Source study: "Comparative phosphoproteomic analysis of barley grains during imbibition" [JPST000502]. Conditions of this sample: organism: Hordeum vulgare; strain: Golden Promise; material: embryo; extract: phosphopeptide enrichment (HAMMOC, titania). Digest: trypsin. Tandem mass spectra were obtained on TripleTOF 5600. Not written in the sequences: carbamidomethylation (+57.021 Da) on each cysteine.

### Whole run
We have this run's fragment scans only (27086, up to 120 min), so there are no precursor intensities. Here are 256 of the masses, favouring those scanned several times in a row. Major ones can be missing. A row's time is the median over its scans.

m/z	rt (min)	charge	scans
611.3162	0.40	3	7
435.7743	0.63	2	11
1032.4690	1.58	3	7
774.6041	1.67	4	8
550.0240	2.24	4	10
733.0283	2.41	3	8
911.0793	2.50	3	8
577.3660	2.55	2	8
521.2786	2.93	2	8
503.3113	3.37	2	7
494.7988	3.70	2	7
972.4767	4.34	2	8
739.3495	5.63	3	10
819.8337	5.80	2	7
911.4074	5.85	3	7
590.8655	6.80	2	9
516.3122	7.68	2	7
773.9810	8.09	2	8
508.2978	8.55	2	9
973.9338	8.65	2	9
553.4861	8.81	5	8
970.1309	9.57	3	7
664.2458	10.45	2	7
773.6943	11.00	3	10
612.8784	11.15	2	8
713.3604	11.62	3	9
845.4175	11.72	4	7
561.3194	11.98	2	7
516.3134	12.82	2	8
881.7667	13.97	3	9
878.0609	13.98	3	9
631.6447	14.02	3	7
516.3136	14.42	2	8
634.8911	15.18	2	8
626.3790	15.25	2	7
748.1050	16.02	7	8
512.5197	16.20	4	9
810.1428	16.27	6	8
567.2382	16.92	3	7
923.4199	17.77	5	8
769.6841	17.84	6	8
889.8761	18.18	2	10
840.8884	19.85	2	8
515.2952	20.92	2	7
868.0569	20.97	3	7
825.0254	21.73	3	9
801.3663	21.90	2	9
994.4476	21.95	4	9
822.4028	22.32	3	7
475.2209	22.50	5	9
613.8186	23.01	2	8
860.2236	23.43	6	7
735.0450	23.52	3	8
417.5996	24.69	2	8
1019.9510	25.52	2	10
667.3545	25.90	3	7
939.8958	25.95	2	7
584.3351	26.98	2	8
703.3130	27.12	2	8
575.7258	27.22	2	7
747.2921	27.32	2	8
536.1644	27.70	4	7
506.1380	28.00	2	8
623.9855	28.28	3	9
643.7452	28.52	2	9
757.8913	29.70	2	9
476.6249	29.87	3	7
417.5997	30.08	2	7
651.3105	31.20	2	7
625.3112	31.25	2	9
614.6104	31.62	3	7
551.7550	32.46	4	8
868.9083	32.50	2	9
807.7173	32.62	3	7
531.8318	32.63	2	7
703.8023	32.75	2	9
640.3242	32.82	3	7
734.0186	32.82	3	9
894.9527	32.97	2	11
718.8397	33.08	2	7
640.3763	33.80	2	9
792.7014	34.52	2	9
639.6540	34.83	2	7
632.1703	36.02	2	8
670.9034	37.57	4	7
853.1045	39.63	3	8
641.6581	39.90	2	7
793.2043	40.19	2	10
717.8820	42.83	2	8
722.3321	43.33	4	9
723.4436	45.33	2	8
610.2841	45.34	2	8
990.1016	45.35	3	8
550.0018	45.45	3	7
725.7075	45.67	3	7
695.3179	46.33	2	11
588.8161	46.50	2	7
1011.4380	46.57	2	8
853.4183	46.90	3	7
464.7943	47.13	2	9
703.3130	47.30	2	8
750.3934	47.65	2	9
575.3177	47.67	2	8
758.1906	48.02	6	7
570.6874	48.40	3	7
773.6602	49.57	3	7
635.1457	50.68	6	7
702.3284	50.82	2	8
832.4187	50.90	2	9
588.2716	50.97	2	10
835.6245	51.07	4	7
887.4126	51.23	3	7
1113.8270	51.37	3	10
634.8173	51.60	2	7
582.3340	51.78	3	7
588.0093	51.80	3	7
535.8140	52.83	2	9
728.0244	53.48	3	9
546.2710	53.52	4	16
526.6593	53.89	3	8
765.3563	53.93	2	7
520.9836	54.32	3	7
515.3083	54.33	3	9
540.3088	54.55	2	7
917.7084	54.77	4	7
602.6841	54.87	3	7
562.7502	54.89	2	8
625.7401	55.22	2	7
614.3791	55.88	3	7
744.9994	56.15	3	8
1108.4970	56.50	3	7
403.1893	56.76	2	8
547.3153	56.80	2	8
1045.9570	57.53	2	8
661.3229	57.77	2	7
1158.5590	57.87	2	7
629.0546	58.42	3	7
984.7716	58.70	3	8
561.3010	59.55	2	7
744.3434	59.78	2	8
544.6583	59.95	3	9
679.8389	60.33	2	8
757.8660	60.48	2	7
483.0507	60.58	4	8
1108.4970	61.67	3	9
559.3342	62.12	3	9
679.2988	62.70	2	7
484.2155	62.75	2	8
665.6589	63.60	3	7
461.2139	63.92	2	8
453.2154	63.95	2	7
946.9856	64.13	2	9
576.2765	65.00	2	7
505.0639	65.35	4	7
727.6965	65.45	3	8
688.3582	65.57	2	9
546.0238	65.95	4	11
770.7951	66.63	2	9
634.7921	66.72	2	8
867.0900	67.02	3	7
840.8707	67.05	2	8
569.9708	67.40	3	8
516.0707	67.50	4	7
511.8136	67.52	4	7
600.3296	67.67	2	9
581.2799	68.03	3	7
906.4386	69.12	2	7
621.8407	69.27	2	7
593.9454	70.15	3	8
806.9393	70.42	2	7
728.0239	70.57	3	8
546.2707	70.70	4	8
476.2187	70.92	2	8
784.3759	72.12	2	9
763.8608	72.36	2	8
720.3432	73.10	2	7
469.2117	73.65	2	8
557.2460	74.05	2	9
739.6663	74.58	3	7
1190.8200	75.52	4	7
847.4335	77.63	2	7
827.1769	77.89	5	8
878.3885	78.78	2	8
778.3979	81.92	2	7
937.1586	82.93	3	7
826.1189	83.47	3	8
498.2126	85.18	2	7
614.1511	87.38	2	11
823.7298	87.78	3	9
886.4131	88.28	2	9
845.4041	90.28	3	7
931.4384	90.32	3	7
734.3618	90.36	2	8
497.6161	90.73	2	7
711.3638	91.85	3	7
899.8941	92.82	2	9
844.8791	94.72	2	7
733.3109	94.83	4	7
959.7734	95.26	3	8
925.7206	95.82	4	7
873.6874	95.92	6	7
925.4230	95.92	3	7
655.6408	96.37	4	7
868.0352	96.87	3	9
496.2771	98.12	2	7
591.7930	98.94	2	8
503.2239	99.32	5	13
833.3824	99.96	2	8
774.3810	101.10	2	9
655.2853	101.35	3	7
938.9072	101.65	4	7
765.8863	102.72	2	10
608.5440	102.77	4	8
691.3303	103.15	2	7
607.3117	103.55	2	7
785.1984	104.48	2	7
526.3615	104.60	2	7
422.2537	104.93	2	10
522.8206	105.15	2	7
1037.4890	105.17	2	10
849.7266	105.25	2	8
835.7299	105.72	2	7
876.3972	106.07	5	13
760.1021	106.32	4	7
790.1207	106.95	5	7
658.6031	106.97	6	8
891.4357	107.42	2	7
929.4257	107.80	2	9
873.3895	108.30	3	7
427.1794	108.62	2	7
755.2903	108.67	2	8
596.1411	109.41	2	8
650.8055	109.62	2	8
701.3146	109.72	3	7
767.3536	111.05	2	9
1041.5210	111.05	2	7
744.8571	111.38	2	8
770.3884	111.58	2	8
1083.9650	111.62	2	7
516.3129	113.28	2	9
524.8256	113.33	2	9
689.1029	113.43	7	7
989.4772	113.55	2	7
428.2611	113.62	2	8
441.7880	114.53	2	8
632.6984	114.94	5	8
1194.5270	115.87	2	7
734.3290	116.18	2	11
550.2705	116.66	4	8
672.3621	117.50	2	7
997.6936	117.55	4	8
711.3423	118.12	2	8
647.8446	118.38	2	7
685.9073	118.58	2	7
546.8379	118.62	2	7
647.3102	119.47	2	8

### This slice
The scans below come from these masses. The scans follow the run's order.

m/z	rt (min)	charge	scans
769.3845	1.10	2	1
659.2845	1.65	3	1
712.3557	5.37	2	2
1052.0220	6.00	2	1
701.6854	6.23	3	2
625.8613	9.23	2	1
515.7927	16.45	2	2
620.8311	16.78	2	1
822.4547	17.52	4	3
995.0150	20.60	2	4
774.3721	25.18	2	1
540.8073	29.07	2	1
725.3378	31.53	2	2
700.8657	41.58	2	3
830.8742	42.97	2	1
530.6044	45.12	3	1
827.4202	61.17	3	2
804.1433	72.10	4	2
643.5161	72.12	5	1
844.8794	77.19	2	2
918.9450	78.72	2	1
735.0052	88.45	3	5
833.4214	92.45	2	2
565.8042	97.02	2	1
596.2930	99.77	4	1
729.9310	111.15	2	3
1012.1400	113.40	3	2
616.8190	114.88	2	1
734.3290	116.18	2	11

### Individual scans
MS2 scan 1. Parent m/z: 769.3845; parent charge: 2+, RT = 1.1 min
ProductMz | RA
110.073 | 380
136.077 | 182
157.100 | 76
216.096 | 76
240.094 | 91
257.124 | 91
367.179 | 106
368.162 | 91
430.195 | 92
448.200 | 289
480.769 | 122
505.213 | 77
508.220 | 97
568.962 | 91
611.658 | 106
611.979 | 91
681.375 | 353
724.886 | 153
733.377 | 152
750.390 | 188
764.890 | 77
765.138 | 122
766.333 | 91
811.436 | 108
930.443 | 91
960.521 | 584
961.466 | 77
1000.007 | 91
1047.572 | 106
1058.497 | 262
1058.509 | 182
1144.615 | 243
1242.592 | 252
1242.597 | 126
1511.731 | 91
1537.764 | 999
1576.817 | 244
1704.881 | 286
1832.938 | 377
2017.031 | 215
Call: unknown

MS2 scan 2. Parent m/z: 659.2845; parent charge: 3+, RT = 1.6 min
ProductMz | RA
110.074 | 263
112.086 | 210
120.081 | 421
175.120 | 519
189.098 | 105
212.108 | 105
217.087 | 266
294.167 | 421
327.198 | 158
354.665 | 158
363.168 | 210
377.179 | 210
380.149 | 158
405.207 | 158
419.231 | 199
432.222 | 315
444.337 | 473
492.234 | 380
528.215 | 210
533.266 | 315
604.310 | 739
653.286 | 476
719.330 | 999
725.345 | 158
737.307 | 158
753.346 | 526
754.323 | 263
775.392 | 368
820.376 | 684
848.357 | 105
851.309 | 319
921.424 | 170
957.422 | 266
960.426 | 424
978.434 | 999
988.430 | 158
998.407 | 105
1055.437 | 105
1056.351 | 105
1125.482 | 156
Call: RHES(+79.97)FNFGTTDATQER - 0.99
Ions assigned: [(110.074, "immonium H"), (112.086, "immonium R-NH3"), (120.081, "immonium F"), (175.120, "y1"), (212.108, "b3²⁺"), (294.167, "b2"), (377.179, "b6-H3PO4²⁺"), (405.207, "b3-H2O"), (432.222, "y3"), (492.234, "b4-H3PO4"), (528.215, "b8²⁺"), (533.266, "y4"), (604.310, "y5"), (653.286, "parent-H2O³⁺"), (719.330, "y6"), (753.346, "b6-H3PO4"), (820.376, "y7"), (851.309, "b6"), (921.424, "y8"), (957.422, "b8-H3PO4"), (960.426, "y9-H2O"), (978.434, "y9"), (998.407, "b7")]

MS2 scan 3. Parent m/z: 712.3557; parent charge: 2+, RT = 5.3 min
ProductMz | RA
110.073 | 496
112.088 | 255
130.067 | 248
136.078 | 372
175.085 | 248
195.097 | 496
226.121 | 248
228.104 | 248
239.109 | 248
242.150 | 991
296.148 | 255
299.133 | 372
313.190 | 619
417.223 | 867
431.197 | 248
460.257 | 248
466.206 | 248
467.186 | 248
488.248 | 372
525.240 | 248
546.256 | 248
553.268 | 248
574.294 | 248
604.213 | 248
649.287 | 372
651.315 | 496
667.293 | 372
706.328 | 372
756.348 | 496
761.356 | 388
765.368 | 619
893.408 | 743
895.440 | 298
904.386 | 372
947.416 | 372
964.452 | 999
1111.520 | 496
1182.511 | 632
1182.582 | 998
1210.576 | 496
Call: LQAFAQNYANQR - 0.99
Ions assigned: [(112.088, "immonium R-NH3"), (136.078, "immonium Y"), (242.150, "b2"), (313.190, "b3"), (417.223, "y3"), (460.257, "b4"), (488.248, "y4"), (651.315, "y5"), (765.368, "y6"), (893.408, "y7"), (947.416, "y8-NH3"), (964.452, "y8"), (1111.520, "y9"), (1182.582, "y10")]

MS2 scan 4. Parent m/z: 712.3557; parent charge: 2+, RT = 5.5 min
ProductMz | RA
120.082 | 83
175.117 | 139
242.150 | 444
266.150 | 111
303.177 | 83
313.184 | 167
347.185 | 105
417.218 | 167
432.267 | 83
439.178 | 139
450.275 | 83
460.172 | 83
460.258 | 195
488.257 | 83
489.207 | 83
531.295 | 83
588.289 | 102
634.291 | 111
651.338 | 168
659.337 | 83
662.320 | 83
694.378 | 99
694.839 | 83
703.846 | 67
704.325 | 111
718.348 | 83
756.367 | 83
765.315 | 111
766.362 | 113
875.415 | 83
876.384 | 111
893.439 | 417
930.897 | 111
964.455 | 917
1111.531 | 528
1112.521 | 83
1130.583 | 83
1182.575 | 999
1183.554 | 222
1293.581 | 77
Same precursor as scan 3 and at about the same time. Recurring here: scan 3's b2, b3, b4, y3, y4, y8, y9 and y10.
Call: LQAFAQNYANQR - 0.99
Ions assigned: [(120.082, "immonium F"), (175.117, "y1"), (242.150, "b2"), (303.177, "y2"), (313.184, "b3"), (417.218, "y3"), (460.258, "b4"), (488.257, "y4"), (531.295, "b5"), (634.291, "y5-NH3"), (703.846, "parent-NH3²⁺"), (756.367, "b7-NH3"), (876.384, "y7-NH3"), (893.439, "y7"), (964.455, "y8"), (1111.531, "y9"), (1182.575, "y10"), (1293.581, "y11-NH3")]

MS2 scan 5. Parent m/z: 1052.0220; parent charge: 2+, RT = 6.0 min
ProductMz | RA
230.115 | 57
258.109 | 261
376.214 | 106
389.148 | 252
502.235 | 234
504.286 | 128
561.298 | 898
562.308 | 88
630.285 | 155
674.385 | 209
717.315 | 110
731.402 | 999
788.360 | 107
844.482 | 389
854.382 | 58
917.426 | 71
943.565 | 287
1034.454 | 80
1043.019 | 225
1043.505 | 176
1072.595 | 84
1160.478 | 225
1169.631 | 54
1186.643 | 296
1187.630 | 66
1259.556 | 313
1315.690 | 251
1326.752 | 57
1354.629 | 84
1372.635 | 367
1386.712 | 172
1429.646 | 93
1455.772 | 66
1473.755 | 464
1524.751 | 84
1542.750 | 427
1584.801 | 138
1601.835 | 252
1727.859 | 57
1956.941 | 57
Call: DAAMLQSAENEVLGLGQTQK - 0.99
Ions assigned: [(230.115, "a3"), (258.109, "b3"), (376.214, "y3"), (389.148, "b4"), (502.235, "b5"), (504.286, "y4"), (561.298, "y5"), (630.285, "b6"), (674.385, "y6"), (717.315, "b7"), (731.402, "y7"), (788.360, "b8"), (844.482, "y8"), (943.565, "y9"), (1043.019, "parent-H2O²⁺"), (1043.505, "parent-NH3²⁺"), (1072.595, "y10"), (1160.478, "b11"), (1169.631, "y11-NH3"), (1186.643, "y11"), (1259.556, "b12"), (1315.690, "y12"), (1354.629, "b13-H2O"), (1372.635, "b13"), (1386.712, "y13"), (1429.646, "b14"), (1455.772, "y14-H2O"), (1473.755, "y14"), (1524.751, "b15-H2O"), (1542.750, "b15"), (1584.801, "y15-NH3"), (1601.835, "y15"), (1727.859, "b17"), (1956.941, "b19")]

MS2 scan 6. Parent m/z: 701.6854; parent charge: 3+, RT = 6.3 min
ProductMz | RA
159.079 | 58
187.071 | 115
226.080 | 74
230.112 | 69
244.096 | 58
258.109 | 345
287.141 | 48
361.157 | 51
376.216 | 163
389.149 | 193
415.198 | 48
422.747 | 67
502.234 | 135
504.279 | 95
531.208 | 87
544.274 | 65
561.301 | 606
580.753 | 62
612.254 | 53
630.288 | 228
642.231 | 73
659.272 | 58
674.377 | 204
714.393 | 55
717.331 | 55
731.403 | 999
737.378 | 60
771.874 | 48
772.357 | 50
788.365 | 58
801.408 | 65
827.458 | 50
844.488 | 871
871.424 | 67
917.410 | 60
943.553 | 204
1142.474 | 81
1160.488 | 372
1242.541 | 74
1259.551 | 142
Same neutral mass as scan 5, in a different charge state and at about the same time. Recurring here: that scan's b12, y3, y4, y5, y6, y7, y8 and y9.
Call: DAAMLQSAENEVLGLGQTQK - 0.99
Ions assigned: [(159.079, "a2"), (187.071, "b2"), (230.112, "a3"), (258.109, "b3"), (361.157, "a4"), (376.216, "y3"), (389.149, "b4"), (422.747, "y8²⁺"), (502.234, "b5"), (504.279, "y4"), (544.274, "y5-NH3"), (561.301, "y5"), (630.288, "b6"), (674.377, "y6"), (717.331, "b7"), (731.403, "y7"), (737.378, "y14²⁺"), (788.365, "b8"), (801.408, "y15²⁺"), (827.458, "y8-NH3"), (844.488, "y8"), (917.410, "b9"), (943.553, "y9"), (1142.474, "b11-H2O"), (1160.488, "b11"), (1242.541, "b12-NH3"), (1259.551, "b12")]

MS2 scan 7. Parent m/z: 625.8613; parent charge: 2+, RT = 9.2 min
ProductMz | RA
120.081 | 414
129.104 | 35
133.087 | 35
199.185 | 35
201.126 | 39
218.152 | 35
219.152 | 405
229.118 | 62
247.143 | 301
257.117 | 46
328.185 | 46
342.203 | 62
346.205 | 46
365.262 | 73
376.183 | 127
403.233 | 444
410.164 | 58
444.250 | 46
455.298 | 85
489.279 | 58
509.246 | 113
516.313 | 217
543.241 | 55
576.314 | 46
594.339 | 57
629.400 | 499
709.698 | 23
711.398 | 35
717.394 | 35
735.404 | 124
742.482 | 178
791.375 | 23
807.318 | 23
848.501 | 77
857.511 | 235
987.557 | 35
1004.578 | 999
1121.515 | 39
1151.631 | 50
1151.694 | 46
Call: VFFDILIGQAK - 0.99
Ions assigned: [(120.081, "immonium F"), (129.104, "y1-H2O"), (201.126, "y2-NH3"), (218.152, "y2"), (219.152, "a2"), (229.118, "internal DI"), (247.143, "b2"), (342.203, "internal DIL"), (346.205, "y3"), (403.233, "y4"), (509.246, "b4"), (516.313, "y5"), (629.400, "y6"), (717.394, "b6-H2O"), (735.404, "b6"), (742.482, "y7"), (848.501, "b7"), (857.511, "y8"), (987.557, "y9-NH3"), (1004.578, "y9"), (1151.631, "y10")]

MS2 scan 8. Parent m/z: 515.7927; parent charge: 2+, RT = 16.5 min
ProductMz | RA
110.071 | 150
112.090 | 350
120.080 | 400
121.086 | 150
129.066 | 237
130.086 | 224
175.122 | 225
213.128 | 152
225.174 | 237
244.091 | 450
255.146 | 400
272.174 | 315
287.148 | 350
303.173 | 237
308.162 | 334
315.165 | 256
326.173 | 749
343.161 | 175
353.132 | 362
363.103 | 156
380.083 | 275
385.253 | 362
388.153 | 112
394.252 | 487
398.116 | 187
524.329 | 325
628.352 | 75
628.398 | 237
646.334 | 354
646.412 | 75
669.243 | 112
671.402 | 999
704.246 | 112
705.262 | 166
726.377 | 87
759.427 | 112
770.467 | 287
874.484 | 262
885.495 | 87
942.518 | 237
Call: AGDVFRIPR - 0.99
Ions assigned: [(120.080, "immonium F"), (129.066, "b2"), (175.122, "y1"), (244.091, "b3"), (255.146, "y2-NH3"), (272.174, "y2"), (315.165, "a4"), (343.161, "b4"), (385.253, "y3"), (394.252, "y6²⁺"), (524.329, "y4-NH3"), (646.334, "b6"), (671.402, "y5-NH3"), (759.427, "b7"), (770.467, "y6-NH3"), (885.495, "y7-NH3"), (942.518, "y8-NH3")]

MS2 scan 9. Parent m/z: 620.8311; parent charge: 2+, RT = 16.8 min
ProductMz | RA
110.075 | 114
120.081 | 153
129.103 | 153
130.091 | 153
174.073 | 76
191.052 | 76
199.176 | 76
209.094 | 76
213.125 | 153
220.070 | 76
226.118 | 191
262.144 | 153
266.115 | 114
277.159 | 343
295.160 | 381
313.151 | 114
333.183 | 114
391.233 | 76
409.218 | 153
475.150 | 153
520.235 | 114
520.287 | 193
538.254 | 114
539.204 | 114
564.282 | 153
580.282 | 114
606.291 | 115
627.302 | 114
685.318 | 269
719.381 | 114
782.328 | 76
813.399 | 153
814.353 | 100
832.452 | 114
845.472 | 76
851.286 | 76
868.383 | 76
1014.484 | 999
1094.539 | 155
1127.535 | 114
Call: ILSNKFEFDK - 0.99
Ions assigned: [(120.081, "immonium F"), (129.103, "y1-H2O"), (199.176, "a2"), (262.144, "y2"), (520.235, "y4-H2O"), (538.254, "y4"), (564.282, "y9²⁺"), (685.318, "y5"), (813.399, "y6"), (832.452, "b7"), (1014.484, "y8"), (1094.539, "b9")]

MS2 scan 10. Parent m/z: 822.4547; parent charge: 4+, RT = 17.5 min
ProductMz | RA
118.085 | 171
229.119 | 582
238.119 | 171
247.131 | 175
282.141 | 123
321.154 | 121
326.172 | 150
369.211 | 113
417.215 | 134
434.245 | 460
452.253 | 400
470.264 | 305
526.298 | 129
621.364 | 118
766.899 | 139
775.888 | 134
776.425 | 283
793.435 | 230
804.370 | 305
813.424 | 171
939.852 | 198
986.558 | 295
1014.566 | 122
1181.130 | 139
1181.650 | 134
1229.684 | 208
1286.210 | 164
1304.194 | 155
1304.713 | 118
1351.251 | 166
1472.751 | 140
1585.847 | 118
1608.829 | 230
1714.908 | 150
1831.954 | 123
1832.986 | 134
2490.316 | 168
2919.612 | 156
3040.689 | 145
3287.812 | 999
Call: LGPTTPLPDLVTIHPPKEEDELRPPALIEV - 0.60
Ions assigned: [(118.085, "y1"), (229.119, "y2-H2O"), (247.131, "y2"), (326.172, "internal LPD"), (369.211, "b4"), (452.253, "b5-H2O"), (470.264, "b5"), (621.364, "internal PPALIE"), (939.852, "y25³⁺"), (1304.194, "y23²⁺"), (1831.954, "y16"), (3040.689, "b28")]

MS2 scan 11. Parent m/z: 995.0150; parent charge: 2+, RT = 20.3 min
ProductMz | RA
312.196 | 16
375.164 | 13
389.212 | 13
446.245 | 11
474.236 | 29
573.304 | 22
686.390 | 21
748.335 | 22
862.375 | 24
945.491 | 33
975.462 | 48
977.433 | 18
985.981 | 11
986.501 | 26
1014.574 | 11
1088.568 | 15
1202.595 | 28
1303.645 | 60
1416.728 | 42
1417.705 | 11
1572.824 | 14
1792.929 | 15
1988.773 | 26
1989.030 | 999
Call: VPGYGVITNIINGGLECGR - 0.99
Ions assigned: [(474.236, "b5"), (573.304, "b6"), (686.390, "b7"), (748.335, "y7"), (862.375, "y8"), (945.491, "y18²⁺"), (975.462, "y9"), (986.501, "parent-NH3²⁺"), (1014.574, "b10"), (1088.568, "y10"), (1202.595, "y11"), (1303.645, "y12"), (1416.728, "y13"), (1572.824, "y15"), (1792.929, "y17"), (1989.030, "parent")]

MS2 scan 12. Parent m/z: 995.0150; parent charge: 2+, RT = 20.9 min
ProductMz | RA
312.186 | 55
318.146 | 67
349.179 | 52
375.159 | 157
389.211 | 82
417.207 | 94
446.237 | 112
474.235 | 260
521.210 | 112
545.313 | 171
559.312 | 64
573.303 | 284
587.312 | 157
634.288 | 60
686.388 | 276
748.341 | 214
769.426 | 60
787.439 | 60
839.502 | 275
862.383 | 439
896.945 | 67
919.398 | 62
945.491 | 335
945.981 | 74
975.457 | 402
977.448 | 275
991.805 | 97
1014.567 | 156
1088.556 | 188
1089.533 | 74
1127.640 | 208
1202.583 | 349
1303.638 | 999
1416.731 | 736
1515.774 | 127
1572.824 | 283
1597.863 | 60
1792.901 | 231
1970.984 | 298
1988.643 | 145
Same precursor as scan 11. The peaks in common include scan 11's y9, y10, y11, y12, y13, y15, y17 and y18²⁺.
Call: VPGYGVITNIINGGLECGR - 0.99
Ions assigned: [(318.146, "internal PGY"), (417.207, "b4"), (446.237, "a5"), (474.235, "b5"), (521.210, "y4"), (573.303, "b6"), (634.288, "y5"), (686.388, "b7"), (748.341, "y7"), (769.426, "b8-H2O"), (787.439, "b8"), (862.383, "y8"), (896.945, "y17²⁺"), (945.491, "y18²⁺"), (975.457, "y9"), (1014.567, "b10"), (1088.556, "y10"), (1127.640, "b11"), (1202.583, "y11"), (1303.638, "y12"), (1416.731, "y13"), (1515.774, "y14"), (1572.824, "y15"), (1597.863, "b16"), (1792.901, "y17")]

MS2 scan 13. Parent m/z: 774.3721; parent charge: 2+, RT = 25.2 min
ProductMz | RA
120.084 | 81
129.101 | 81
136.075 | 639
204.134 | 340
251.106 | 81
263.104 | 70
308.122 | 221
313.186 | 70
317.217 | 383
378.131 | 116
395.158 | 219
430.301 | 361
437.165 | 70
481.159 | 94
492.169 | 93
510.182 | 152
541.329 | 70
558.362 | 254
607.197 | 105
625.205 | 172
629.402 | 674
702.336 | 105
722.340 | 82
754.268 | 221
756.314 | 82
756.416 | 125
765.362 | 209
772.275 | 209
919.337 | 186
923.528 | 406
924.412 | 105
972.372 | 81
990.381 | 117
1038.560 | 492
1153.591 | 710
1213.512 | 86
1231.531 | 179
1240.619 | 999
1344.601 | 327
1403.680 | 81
Call: SGYSDDFFAQILGK - 0.99
Ions assigned: [(129.101, "y1-H2O"), (136.075, "immonium Y"), (204.134, "y2"), (263.104, "internal DF"), (308.122, "b3"), (313.186, "internal AQI"), (317.217, "y3"), (378.131, "internal DDF"), (395.158, "b4"), (430.301, "y4"), (492.169, "b5-H2O"), (510.182, "b5"), (541.329, "y5-NH3"), (558.362, "y5"), (607.197, "b6-H2O"), (625.205, "b6"), (629.402, "y6"), (702.336, "y12²⁺"), (722.340, "y13-NH3²⁺"), (754.268, "b7-H2O"), (765.362, "parent-H2O²⁺"), (772.275, "b7"), (919.337, "b8"), (923.528, "y8"), (972.372, "b9-H2O"), (990.381, "b9"), (1038.560, "y9"), (1153.591, "y10"), (1213.512, "b11-H2O"), (1231.531, "b11"), (1240.619, "y11"), (1344.601, "b12"), (1403.680, "y12")]

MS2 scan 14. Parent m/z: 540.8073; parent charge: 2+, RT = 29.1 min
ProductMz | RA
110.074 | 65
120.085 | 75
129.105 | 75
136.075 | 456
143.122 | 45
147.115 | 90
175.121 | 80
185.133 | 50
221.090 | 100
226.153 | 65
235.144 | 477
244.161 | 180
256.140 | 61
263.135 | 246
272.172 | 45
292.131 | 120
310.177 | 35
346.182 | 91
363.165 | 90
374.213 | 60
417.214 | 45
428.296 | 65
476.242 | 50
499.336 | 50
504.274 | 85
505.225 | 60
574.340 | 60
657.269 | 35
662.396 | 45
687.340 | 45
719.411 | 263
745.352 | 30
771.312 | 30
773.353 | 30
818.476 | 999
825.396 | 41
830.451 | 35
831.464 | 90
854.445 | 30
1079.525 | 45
Call: YVVGYALAPK - 0.99
Ions assigned: [(136.075, "immonium Y"), (147.115, "y1"), (221.090, "internal GY"), (235.144, "a2"), (244.161, "y2"), (263.135, "b2"), (292.131, "internal GYA"), (662.396, "y6"), (719.411, "y7"), (818.476, "y8")]

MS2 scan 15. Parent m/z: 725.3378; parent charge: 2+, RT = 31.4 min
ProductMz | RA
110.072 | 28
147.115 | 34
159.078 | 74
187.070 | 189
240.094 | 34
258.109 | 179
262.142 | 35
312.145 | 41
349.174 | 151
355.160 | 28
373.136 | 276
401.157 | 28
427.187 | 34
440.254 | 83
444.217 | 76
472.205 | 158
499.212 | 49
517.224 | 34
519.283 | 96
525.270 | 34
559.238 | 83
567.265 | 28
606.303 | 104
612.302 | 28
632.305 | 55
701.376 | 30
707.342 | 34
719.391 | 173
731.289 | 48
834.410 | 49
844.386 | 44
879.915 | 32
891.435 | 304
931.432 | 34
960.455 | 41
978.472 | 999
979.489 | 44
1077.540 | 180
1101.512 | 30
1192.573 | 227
Call: DAADVSGDLSGLSDK - 0.99
Ions assigned: [(147.115, "y1"), (159.078, "a2"), (187.070, "b2"), (240.094, "b3-H2O"), (258.109, "b3"), (262.142, "y2"), (349.174, "y3"), (373.136, "b4"), (472.205, "b5"), (519.283, "y5"), (559.238, "b6"), (606.303, "y6"), (632.305, "y13²⁺"), (701.376, "y7-H2O"), (719.391, "y7"), (731.289, "b8"), (834.410, "y8"), (891.435, "y9"), (960.455, "y10-H2O"), (978.472, "y10"), (1077.540, "y11"), (1101.512, "b12"), (1192.573, "y12")]

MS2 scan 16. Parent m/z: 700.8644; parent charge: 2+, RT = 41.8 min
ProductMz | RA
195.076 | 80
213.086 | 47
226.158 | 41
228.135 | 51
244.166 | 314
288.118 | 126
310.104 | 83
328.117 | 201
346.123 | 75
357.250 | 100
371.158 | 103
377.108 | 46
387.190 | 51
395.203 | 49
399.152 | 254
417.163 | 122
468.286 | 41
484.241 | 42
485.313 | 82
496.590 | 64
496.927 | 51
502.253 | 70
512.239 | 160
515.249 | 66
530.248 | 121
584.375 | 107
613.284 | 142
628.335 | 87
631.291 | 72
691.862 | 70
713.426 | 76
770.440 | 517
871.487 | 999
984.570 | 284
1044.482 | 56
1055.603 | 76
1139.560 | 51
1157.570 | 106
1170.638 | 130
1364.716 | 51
Call: ETDALTGEVQLPK - 0.99
Ions assigned: [(213.086, "b2-H2O"), (228.135, "internal VQ"), (244.166, "y2"), (288.118, "internal TDA"), (328.117, "b3-H2O"), (346.123, "b3"), (357.250, "y3"), (387.190, "internal TGEV"), (399.152, "b4-H2O"), (417.163, "b4"), (468.286, "y4-NH3"), (485.313, "y4"), (502.253, "a5"), (512.239, "b5-H2O"), (530.248, "b5"), (584.375, "y5"), (613.284, "b6-H2O"), (631.291, "b6"), (691.862, "parent-H2O²⁺"), (713.426, "y6"), (770.440, "y7"), (871.487, "y8"), (984.570, "y9"), (1044.482, "b10"), (1055.603, "y10"), (1139.560, "b11-H2O"), (1157.570, "b11"), (1170.638, "y11")]

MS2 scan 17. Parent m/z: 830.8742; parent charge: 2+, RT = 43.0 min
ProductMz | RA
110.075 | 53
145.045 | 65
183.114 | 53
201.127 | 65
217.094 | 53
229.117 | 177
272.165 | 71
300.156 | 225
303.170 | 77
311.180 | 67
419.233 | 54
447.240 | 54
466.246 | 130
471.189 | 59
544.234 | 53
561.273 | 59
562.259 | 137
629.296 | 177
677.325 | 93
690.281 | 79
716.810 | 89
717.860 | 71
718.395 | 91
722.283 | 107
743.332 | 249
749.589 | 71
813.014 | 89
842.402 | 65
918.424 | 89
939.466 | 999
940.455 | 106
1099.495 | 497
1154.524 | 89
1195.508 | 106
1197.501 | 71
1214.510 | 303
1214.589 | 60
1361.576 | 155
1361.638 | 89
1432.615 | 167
Call: VEAFDCPVNYYQR - 0.99
Ions assigned: [(201.127, "a2"), (229.117, "b2"), (272.165, "a3"), (300.156, "b3"), (466.246, "y3"), (544.234, "b5-H2O"), (562.259, "b5"), (629.296, "y4"), (716.810, "y11²⁺"), (722.283, "b6"), (743.332, "y5"), (842.402, "y6"), (939.466, "y7"), (1099.495, "y8"), (1195.508, "b10"), (1197.501, "y9-NH3"), (1214.510, "y9"), (1361.576, "y10"), (1432.615, "y11")]

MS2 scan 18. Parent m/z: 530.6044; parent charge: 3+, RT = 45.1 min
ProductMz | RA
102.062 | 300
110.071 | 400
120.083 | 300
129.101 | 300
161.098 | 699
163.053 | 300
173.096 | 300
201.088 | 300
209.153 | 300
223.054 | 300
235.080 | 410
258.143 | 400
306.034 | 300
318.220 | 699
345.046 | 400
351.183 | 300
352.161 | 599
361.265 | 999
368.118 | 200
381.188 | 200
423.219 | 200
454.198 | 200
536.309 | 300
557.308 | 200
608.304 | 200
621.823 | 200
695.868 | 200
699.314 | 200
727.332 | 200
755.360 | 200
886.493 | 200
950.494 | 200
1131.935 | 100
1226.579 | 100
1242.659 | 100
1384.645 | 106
Call: AEFEQVNHVIFEK - 0.99
Ions assigned: [(110.071, "immonium H"), (120.083, "immonium F"), (129.101, "y1-H2O"), (201.088, "b2"), (258.143, "y2-H2O"), (423.219, "y3"), (536.309, "y4"), (557.308, "y9²⁺"), (621.823, "y10²⁺"), (886.493, "y7"), (1242.659, "y10")]

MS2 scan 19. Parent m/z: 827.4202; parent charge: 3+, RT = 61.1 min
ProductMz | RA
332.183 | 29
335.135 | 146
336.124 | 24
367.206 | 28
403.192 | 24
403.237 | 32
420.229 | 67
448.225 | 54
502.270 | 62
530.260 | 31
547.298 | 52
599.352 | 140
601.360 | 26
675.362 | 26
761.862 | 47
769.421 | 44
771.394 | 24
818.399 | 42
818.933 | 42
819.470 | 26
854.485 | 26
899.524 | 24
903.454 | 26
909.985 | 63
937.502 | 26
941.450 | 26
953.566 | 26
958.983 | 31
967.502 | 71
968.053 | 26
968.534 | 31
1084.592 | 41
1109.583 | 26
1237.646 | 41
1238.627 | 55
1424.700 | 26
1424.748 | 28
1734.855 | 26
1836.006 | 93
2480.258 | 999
Call: YGNLVQAVIPRPHPS(+79.97)GDPVAGAGK - 0.90
Ions assigned: [(335.135, "b3"), (403.237, "y5"), (448.225, "b4"), (530.260, "b5-NH3"), (547.298, "b5"), (599.352, "y7"), (761.862, "y15²⁺"), (769.421, "y16-H3PO4²⁺"), (771.394, "y9"), (818.399, "y16²⁺"), (818.933, "y17-H3PO4²⁺"), (854.485, "y18-H3PO4²⁺"), (903.454, "y18²⁺"), (941.450, "b17²⁺"), (958.983, "y19-NH3²⁺"), (967.502, "y19²⁺"), (1424.748, "y15-H3PO4"), (1734.855, "y17"), (1836.006, "y19-H3PO4"), (2480.258, "parent")]

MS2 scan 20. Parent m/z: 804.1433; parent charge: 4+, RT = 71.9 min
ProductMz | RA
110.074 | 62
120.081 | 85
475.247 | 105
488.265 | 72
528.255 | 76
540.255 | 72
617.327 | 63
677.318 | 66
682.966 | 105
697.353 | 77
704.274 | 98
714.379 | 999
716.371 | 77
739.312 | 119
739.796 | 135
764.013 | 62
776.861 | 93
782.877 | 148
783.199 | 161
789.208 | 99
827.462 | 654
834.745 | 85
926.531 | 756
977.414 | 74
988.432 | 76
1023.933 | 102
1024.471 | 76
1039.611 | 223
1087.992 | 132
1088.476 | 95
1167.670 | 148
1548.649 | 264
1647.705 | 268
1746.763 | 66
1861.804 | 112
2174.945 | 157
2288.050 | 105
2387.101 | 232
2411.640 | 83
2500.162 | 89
Call: HQHHHQGDGEGDAAAVVDNAQLVLPEELAR - 0.90
Ions assigned: [(110.074, "immonium H"), (617.327, "y5"), (682.966, "b20³⁺"), (697.353, "y6-NH3"), (714.379, "y6"), (739.312, "b14²⁺"), (827.462, "y7"), (926.531, "y8"), (977.414, "b8"), (988.432, "b19²⁺"), (1023.933, "b20²⁺"), (1039.611, "y9"), (1087.992, "b21²⁺"), (1167.670, "y10"), (1548.649, "b15"), (1647.705, "b16"), (1746.763, "b17"), (1861.804, "b18"), (2174.945, "b21"), (2288.050, "b22"), (2387.101, "b23"), (2500.162, "b24")]

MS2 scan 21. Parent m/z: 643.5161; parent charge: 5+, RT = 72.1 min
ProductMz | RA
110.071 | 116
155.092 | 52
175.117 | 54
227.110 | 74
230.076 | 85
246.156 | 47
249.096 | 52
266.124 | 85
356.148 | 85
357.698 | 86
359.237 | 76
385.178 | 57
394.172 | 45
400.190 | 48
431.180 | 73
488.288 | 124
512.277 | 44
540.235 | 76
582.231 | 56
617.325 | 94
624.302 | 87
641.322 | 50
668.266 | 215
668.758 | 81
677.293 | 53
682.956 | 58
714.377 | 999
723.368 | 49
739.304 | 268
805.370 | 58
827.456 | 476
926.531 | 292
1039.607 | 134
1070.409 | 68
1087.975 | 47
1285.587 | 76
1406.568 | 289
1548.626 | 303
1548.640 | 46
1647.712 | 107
Same neutral mass as scan 20, in a different charge state and at about the same time. The peaks in common include that scan's b16, b20³⁺, b21²⁺, y5, y6, y7, y8 and y9.
Call: HQHHHQGDGEGDAAAVVDNAQLVLPEELAR - 0.99
Ions assigned: [(110.071, "immonium H"), (175.117, "y1"), (230.076, "internal DN"), (246.156, "y2"), (249.096, "b2-NH3"), (266.124, "b2"), (356.148, "internal PEE"), (357.698, "y6²⁺"), (359.237, "y3"), (385.178, "b3-H2O"), (394.172, "b6-H2O²⁺"), (488.288, "y4"), (540.235, "b4"), (582.231, "b10²⁺"), (617.325, "y5"), (668.266, "b12²⁺"), (677.293, "b5"), (682.956, "b20³⁺"), (714.377, "y6"), (739.304, "b14²⁺"), (805.370, "b6"), (827.456, "y7"), (926.531, "y8"), (1039.607, "y9"), (1087.975, "b21²⁺"), (1406.568, "b13"), (1548.626, "b15"), (1647.712, "b16")]

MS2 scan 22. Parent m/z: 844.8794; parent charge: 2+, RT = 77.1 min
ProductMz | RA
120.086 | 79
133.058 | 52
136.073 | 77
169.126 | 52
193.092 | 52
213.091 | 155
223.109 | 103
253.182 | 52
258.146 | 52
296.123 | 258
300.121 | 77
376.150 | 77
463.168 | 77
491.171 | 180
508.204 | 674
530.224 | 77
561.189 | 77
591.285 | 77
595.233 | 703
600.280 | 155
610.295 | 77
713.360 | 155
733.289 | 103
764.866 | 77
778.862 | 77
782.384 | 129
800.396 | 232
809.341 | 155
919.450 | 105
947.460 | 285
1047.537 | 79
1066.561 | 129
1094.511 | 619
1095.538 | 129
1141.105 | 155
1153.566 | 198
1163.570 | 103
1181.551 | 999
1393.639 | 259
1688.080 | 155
Call: VNDRDISFFSPDYN - 0.99
Ions assigned: [(136.073, "immonium Y"), (296.123, "y2"), (300.121, "internal SPD"), (376.150, "internal PDY"), (491.171, "y4-NH3"), (508.204, "y4"), (591.285, "b10²⁺"), (595.233, "y5"), (600.280, "b5"), (713.360, "b6"), (778.862, "b13²⁺"), (782.384, "b7-H2O"), (800.396, "b7"), (947.460, "b8"), (1094.511, "b9"), (1153.566, "a10"), (1163.570, "b10-H2O"), (1181.551, "b10"), (1393.639, "b12")]

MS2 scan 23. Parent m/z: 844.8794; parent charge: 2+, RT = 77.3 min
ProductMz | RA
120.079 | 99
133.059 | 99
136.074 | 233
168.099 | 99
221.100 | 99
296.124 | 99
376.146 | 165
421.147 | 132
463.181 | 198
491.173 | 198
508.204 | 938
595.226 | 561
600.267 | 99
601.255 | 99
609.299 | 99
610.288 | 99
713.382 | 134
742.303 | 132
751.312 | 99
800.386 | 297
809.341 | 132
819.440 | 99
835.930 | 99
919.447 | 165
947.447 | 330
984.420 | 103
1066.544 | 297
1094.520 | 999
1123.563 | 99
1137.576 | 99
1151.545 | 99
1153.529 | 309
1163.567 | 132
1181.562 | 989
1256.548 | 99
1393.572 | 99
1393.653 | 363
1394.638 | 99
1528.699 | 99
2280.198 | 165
Same precursor as scan 22 and at about the same time. Shared peaks include scan 22's b7, b8, b9, b10, b12, y2, y4 and y5.
Call: VNDRDISFFSPDYN - 0.99
Ions assigned: [(120.079, "immonium F"), (133.059, "y1"), (136.074, "immonium Y"), (296.124, "y2"), (376.146, "internal PDY"), (463.181, "internal SPDY"), (491.173, "y4-NH3"), (508.204, "y4"), (595.226, "y5"), (600.267, "b5"), (742.303, "y6"), (800.386, "b7"), (947.447, "b8"), (1094.520, "b9"), (1163.567, "b10-H2O"), (1181.562, "b10"), (1393.653, "b12")]

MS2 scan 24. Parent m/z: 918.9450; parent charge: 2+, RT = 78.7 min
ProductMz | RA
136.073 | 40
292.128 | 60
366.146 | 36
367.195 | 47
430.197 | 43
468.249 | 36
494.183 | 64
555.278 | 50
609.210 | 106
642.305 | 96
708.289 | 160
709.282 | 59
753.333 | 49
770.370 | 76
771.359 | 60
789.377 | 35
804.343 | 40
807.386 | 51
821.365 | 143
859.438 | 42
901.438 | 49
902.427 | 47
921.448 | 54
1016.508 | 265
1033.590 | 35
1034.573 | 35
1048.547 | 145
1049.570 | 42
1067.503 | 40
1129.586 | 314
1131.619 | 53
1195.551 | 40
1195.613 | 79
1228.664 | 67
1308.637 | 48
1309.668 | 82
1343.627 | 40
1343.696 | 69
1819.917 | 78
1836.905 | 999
Call: SDYQDVLVFQSSTYGK - 0.90
Ions assigned: [(136.073, "immonium Y"), (292.128, "internal YQ"), (367.195, "y3"), (468.249, "y4"), (494.183, "b4"), (555.278, "y5"), (609.210, "b5"), (642.305, "y6"), (708.289, "b6"), (753.333, "y7-NH3"), (770.370, "y7"), (804.343, "b7-NH3"), (821.365, "b7"), (902.427, "b8-H2O"), (1016.508, "y9"), (1067.503, "b9"), (1129.586, "y10"), (1195.551, "b10"), (1228.664, "y11"), (1343.696, "y12")]

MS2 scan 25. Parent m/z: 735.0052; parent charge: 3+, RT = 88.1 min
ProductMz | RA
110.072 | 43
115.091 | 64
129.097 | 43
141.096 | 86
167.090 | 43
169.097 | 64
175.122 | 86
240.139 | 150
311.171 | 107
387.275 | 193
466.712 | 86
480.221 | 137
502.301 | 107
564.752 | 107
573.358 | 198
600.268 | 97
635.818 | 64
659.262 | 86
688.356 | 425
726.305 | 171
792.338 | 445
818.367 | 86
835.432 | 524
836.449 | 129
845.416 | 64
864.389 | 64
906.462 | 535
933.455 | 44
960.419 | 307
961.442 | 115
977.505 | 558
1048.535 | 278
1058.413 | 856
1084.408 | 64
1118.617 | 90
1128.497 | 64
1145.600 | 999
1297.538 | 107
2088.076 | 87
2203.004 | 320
Call: AAAEHWGS(+79.97)PAPAAAFDADLVR - 0.99
Ions assigned: [(110.072, "immonium H"), (169.097, "internal PA"), (175.122, "y1"), (311.171, "internal APAA"), (387.275, "y3"), (480.221, "b5"), (502.301, "y4"), (688.356, "y6"), (792.338, "b8-H3PO4"), (835.432, "y7"), (906.462, "y8"), (977.505, "y9"), (1048.535, "y10"), (1058.413, "b10"), (1145.600, "y11"), (1297.538, "b13"), (2203.004, "parent")]

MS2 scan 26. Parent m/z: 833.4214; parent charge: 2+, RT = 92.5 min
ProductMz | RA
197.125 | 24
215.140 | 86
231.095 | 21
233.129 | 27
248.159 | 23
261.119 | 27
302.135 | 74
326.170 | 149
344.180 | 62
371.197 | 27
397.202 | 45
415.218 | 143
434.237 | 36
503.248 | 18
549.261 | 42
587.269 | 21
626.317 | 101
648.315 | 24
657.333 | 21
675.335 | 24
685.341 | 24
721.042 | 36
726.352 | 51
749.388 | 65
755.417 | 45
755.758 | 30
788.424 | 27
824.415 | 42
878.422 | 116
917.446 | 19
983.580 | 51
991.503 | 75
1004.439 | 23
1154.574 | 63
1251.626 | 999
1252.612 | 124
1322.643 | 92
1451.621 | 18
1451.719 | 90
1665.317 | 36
Call: LTEAPYLETVDWTK - 0.99
Ions assigned: [(197.125, "b2-H2O"), (215.140, "b2"), (231.095, "internal TE"), (248.159, "y2"), (302.135, "internal TEA"), (326.170, "b3-H2O"), (344.180, "b3"), (397.202, "b4-H2O"), (415.218, "b4"), (434.237, "y3"), (503.248, "internal PYLE"), (549.261, "y4"), (626.317, "y10²⁺"), (657.333, "b6-H2O"), (675.335, "b6"), (726.352, "y12²⁺"), (749.388, "y6"), (788.424, "b7"), (824.415, "parent-H2O²⁺"), (878.422, "y7"), (917.446, "b8"), (991.503, "y8"), (1154.574, "y9"), (1251.626, "y10"), (1322.643, "y11"), (1451.719, "y12")]

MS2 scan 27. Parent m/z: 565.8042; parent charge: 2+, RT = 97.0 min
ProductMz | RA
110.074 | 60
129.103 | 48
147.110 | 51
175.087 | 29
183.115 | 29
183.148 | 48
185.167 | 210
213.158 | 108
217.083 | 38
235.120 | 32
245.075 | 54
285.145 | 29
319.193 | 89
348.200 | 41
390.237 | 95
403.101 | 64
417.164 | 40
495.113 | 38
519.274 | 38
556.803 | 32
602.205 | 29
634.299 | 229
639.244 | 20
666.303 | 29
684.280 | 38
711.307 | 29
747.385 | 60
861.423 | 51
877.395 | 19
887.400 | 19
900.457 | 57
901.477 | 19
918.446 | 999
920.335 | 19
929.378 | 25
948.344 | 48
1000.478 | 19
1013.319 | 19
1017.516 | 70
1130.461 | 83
Call: LVGNIDEATAK - 0.99
Ions assigned: [(129.103, "y1-H2O"), (147.110, "y1"), (185.167, "a2"), (213.158, "b2"), (245.075, "internal DE"), (319.193, "y3"), (390.237, "y4"), (519.274, "y5"), (556.803, "parent-H2O²⁺"), (634.299, "y6"), (747.385, "y7"), (861.423, "y8"), (918.446, "y9"), (1000.478, "y10-NH3"), (1017.516, "y10")]

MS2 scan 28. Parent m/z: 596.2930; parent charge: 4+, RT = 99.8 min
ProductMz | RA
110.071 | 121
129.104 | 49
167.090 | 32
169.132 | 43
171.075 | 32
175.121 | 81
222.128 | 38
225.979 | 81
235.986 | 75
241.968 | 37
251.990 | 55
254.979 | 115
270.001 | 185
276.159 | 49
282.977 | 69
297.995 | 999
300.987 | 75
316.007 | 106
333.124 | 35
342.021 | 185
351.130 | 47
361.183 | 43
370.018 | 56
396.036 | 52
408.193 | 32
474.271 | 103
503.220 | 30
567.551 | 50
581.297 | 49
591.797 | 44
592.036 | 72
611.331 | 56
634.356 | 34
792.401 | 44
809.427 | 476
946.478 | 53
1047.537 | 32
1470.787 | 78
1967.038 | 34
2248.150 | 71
Call: ESTS(+79.97)PTTKPVLNTHPTHLADR - 0.65; ES(+79.97)TSPTTKPVLNTHPTHLADR - 0.10; ESTSPT(+79.97)TKPVLNTHPTHLADR - 0.10; EST(+79.97)SPTTKPVLNTHPTHLADR - 0.05
These differ only in where the modification sits.
Ions assigned under the best match: [(110.071, "immonium H"), (175.121, "y1"), (361.183, "y3"), (474.271, "y4"), (581.297, "y10²⁺"), (591.797, "parent-H2O⁴⁺"), (592.036, "parent-NH3⁴⁺"), (611.331, "y5"), (792.401, "y7-NH3"), (809.427, "y7"), (946.478, "y8"), (1047.537, "y9"), (1470.787, "y13"), (1967.038, "y18-H3PO4")]

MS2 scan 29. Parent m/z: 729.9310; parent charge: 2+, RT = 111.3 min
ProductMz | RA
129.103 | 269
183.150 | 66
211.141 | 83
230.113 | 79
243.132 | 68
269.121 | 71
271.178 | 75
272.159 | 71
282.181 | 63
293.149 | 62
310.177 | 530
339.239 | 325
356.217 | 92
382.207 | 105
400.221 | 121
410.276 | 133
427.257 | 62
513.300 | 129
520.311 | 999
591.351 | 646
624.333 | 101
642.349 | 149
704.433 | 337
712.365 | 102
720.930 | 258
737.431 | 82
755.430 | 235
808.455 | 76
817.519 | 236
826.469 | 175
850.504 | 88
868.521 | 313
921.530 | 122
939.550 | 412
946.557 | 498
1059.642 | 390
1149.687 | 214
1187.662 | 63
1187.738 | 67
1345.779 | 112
Call: LGTQLEILAPIKY - 0.99
Ions assigned: [(230.113, "internal TQ"), (243.132, "internal LE"), (272.159, "b3"), (282.181, "internal LAP"), (293.149, "y2-NH3"), (310.177, "y2"), (339.239, "internal PIK"), (356.217, "internal LEI"), (382.207, "b4-H2O"), (400.221, "b4"), (410.276, "internal APIK"), (427.257, "internal EILA"), (513.300, "b5"), (520.311, "y4"), (591.351, "y5"), (624.333, "b6-H2O"), (642.349, "b6"), (704.433, "y6"), (720.930, "parent-H2O²⁺"), (737.431, "b7-H2O"), (755.430, "b7"), (817.519, "y7"), (850.504, "b8-H2O"), (868.521, "b8"), (921.530, "b9-H2O"), (939.550, "b9"), (946.557, "y8"), (1059.642, "y9"), (1149.687, "b11"), (1345.779, "y12")]

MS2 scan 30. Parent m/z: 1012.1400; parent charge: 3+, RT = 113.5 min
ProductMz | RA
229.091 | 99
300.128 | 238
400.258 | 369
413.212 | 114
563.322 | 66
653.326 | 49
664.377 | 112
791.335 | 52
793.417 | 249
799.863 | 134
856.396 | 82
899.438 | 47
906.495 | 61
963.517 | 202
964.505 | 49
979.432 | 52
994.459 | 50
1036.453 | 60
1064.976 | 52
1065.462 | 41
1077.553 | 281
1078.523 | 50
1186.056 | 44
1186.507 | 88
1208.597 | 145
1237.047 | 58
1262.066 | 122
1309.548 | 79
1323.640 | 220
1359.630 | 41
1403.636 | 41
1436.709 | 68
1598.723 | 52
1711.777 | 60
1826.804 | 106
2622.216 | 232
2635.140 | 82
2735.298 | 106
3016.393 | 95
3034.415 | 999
Call: NNAIVCNIGHFDNEIDMNGLETYPGVK - 0.99
Ions assigned: [(229.091, "b2"), (300.128, "b3"), (400.258, "y4"), (413.212, "b4"), (563.322, "y5"), (664.377, "y6"), (791.335, "b14-NH3²⁺"), (793.417, "y7"), (799.863, "b14²⁺"), (856.396, "b15²⁺"), (899.438, "b8"), (906.495, "y8"), (963.517, "y9"), (979.432, "b17²⁺"), (1036.453, "b18²⁺"), (1064.976, "b19²⁺"), (1077.553, "y10"), (1208.597, "y11"), (1262.066, "y22²⁺"), (1309.548, "b23-NH3²⁺"), (1323.640, "y12"), (1359.630, "y24-NH3²⁺"), (1403.636, "y25²⁺"), (1436.709, "y13"), (1598.723, "b14"), (1711.777, "b15"), (1826.804, "b16"), (2622.216, "y23"), (2635.140, "b23"), (2735.298, "y24"), (3034.415, "parent")]

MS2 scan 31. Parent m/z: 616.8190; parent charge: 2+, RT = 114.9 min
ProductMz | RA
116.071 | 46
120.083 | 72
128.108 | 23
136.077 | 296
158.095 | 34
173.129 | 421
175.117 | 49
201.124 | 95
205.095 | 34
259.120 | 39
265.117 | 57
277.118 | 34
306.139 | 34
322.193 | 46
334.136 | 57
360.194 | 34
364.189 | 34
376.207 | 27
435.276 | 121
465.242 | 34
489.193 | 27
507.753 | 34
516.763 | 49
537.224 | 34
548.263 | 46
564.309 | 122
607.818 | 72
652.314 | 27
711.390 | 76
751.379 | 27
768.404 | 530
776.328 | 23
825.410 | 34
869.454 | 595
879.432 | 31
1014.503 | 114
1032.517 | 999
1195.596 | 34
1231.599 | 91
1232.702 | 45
Call: SIYTGFELFR - 0.99
Ions assigned: [(120.083, "immonium F"), (136.077, "immonium Y"), (158.095, "y1-NH3"), (173.129, "a2"), (175.117, "y1"), (201.124, "b2"), (265.117, "internal YT"), (277.118, "internal FE"), (322.193, "y2"), (364.189, "b3"), (435.276, "y3"), (465.242, "b4"), (507.753, "y8-H2O²⁺"), (516.763, "y8²⁺"), (564.309, "y4"), (607.818, "parent-H2O²⁺"), (711.390, "y5"), (751.379, "y6-NH3"), (768.404, "y6"), (869.454, "y7"), (1014.503, "y8-H2O"), (1032.517, "y8")]

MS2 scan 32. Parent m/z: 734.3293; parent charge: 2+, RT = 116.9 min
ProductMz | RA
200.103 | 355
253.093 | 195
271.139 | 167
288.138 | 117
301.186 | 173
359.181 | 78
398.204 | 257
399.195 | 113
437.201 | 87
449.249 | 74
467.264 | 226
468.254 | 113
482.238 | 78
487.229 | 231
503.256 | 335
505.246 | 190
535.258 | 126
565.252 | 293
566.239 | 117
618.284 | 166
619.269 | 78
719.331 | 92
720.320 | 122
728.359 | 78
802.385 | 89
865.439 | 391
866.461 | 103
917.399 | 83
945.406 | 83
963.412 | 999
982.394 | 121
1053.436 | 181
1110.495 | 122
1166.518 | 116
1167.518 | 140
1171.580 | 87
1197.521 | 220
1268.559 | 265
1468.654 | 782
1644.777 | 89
Call: AQASFPAETPS(+79.97)PGK - 0.80; AQASFPAET(+79.97)PSPGK - 0.20
These differ only in where the modification sits.
Ions assigned under the best match: [(200.103, "b2"), (271.139, "b3"), (301.186, "y3"), (467.264, "y5-H3PO4"), (487.229, "b5-H2O"), (505.246, "b5"), (802.385, "b8"), (865.439, "y9-H3PO4"), (945.406, "y9-H2O"), (963.412, "y9"), (1110.495, "y10"), (1197.521, "y11"), (1268.559, "y12")]

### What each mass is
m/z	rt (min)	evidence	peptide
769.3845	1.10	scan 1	unlabelled
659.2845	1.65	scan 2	RHES(+79.97)FNFGTTDATQER
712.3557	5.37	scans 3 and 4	LQAFAQNYANQR
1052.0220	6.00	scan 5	DAAMLQSAENEVLGLGQTQK
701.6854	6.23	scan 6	DAAMLQSAENEVLGLGQTQK
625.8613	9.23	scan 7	VFFDILIGQAK
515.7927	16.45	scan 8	AGDVFRIPR
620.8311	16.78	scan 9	ILSNKFEFDK
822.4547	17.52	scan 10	LGPTTPLPDLVTIHPPKEEDELRPPALIEV (uncertain)
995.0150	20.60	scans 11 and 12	VPGYGVITNIINGGLECGR
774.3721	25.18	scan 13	SGYSDDFFAQILGK
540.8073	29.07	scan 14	YVVGYALAPK
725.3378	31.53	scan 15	DAADVSGDLSGLSDK
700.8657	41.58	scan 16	ETDALTGEVQLPK
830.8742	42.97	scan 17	VEAFDCPVNYYQR
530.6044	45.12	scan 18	AEFEQVNHVIFEK
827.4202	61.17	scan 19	YGNLVQAVIPRPHPS(+79.97)GDPVAGAGK
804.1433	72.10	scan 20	HQHHHQGDGEGDAAAVVDNAQLVLPEELAR
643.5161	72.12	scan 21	HQHHHQGDGEGDAAAVVDNAQLVLPEELAR
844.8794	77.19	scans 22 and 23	VNDRDISFFSPDYN
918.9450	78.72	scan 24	SDYQDVLVFQSSTYGK
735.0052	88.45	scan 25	AAAEHWGS(+79.97)PAPAAAFDADLVR
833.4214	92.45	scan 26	LTEAPYLETVDWTK
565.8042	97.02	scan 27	LVGNIDEATAK
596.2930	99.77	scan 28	ESTS(+79.97)PTTKPVLNTHPTHLADR (site uncertain)
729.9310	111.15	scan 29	LGTQLEILAPIKY
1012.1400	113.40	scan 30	NNAIVCNIGHFDNEIDMNGLETYPGVK
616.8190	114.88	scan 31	SIYTGFELFR
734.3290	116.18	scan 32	AQASFPAETPS(+79.97)PGK (site uncertain)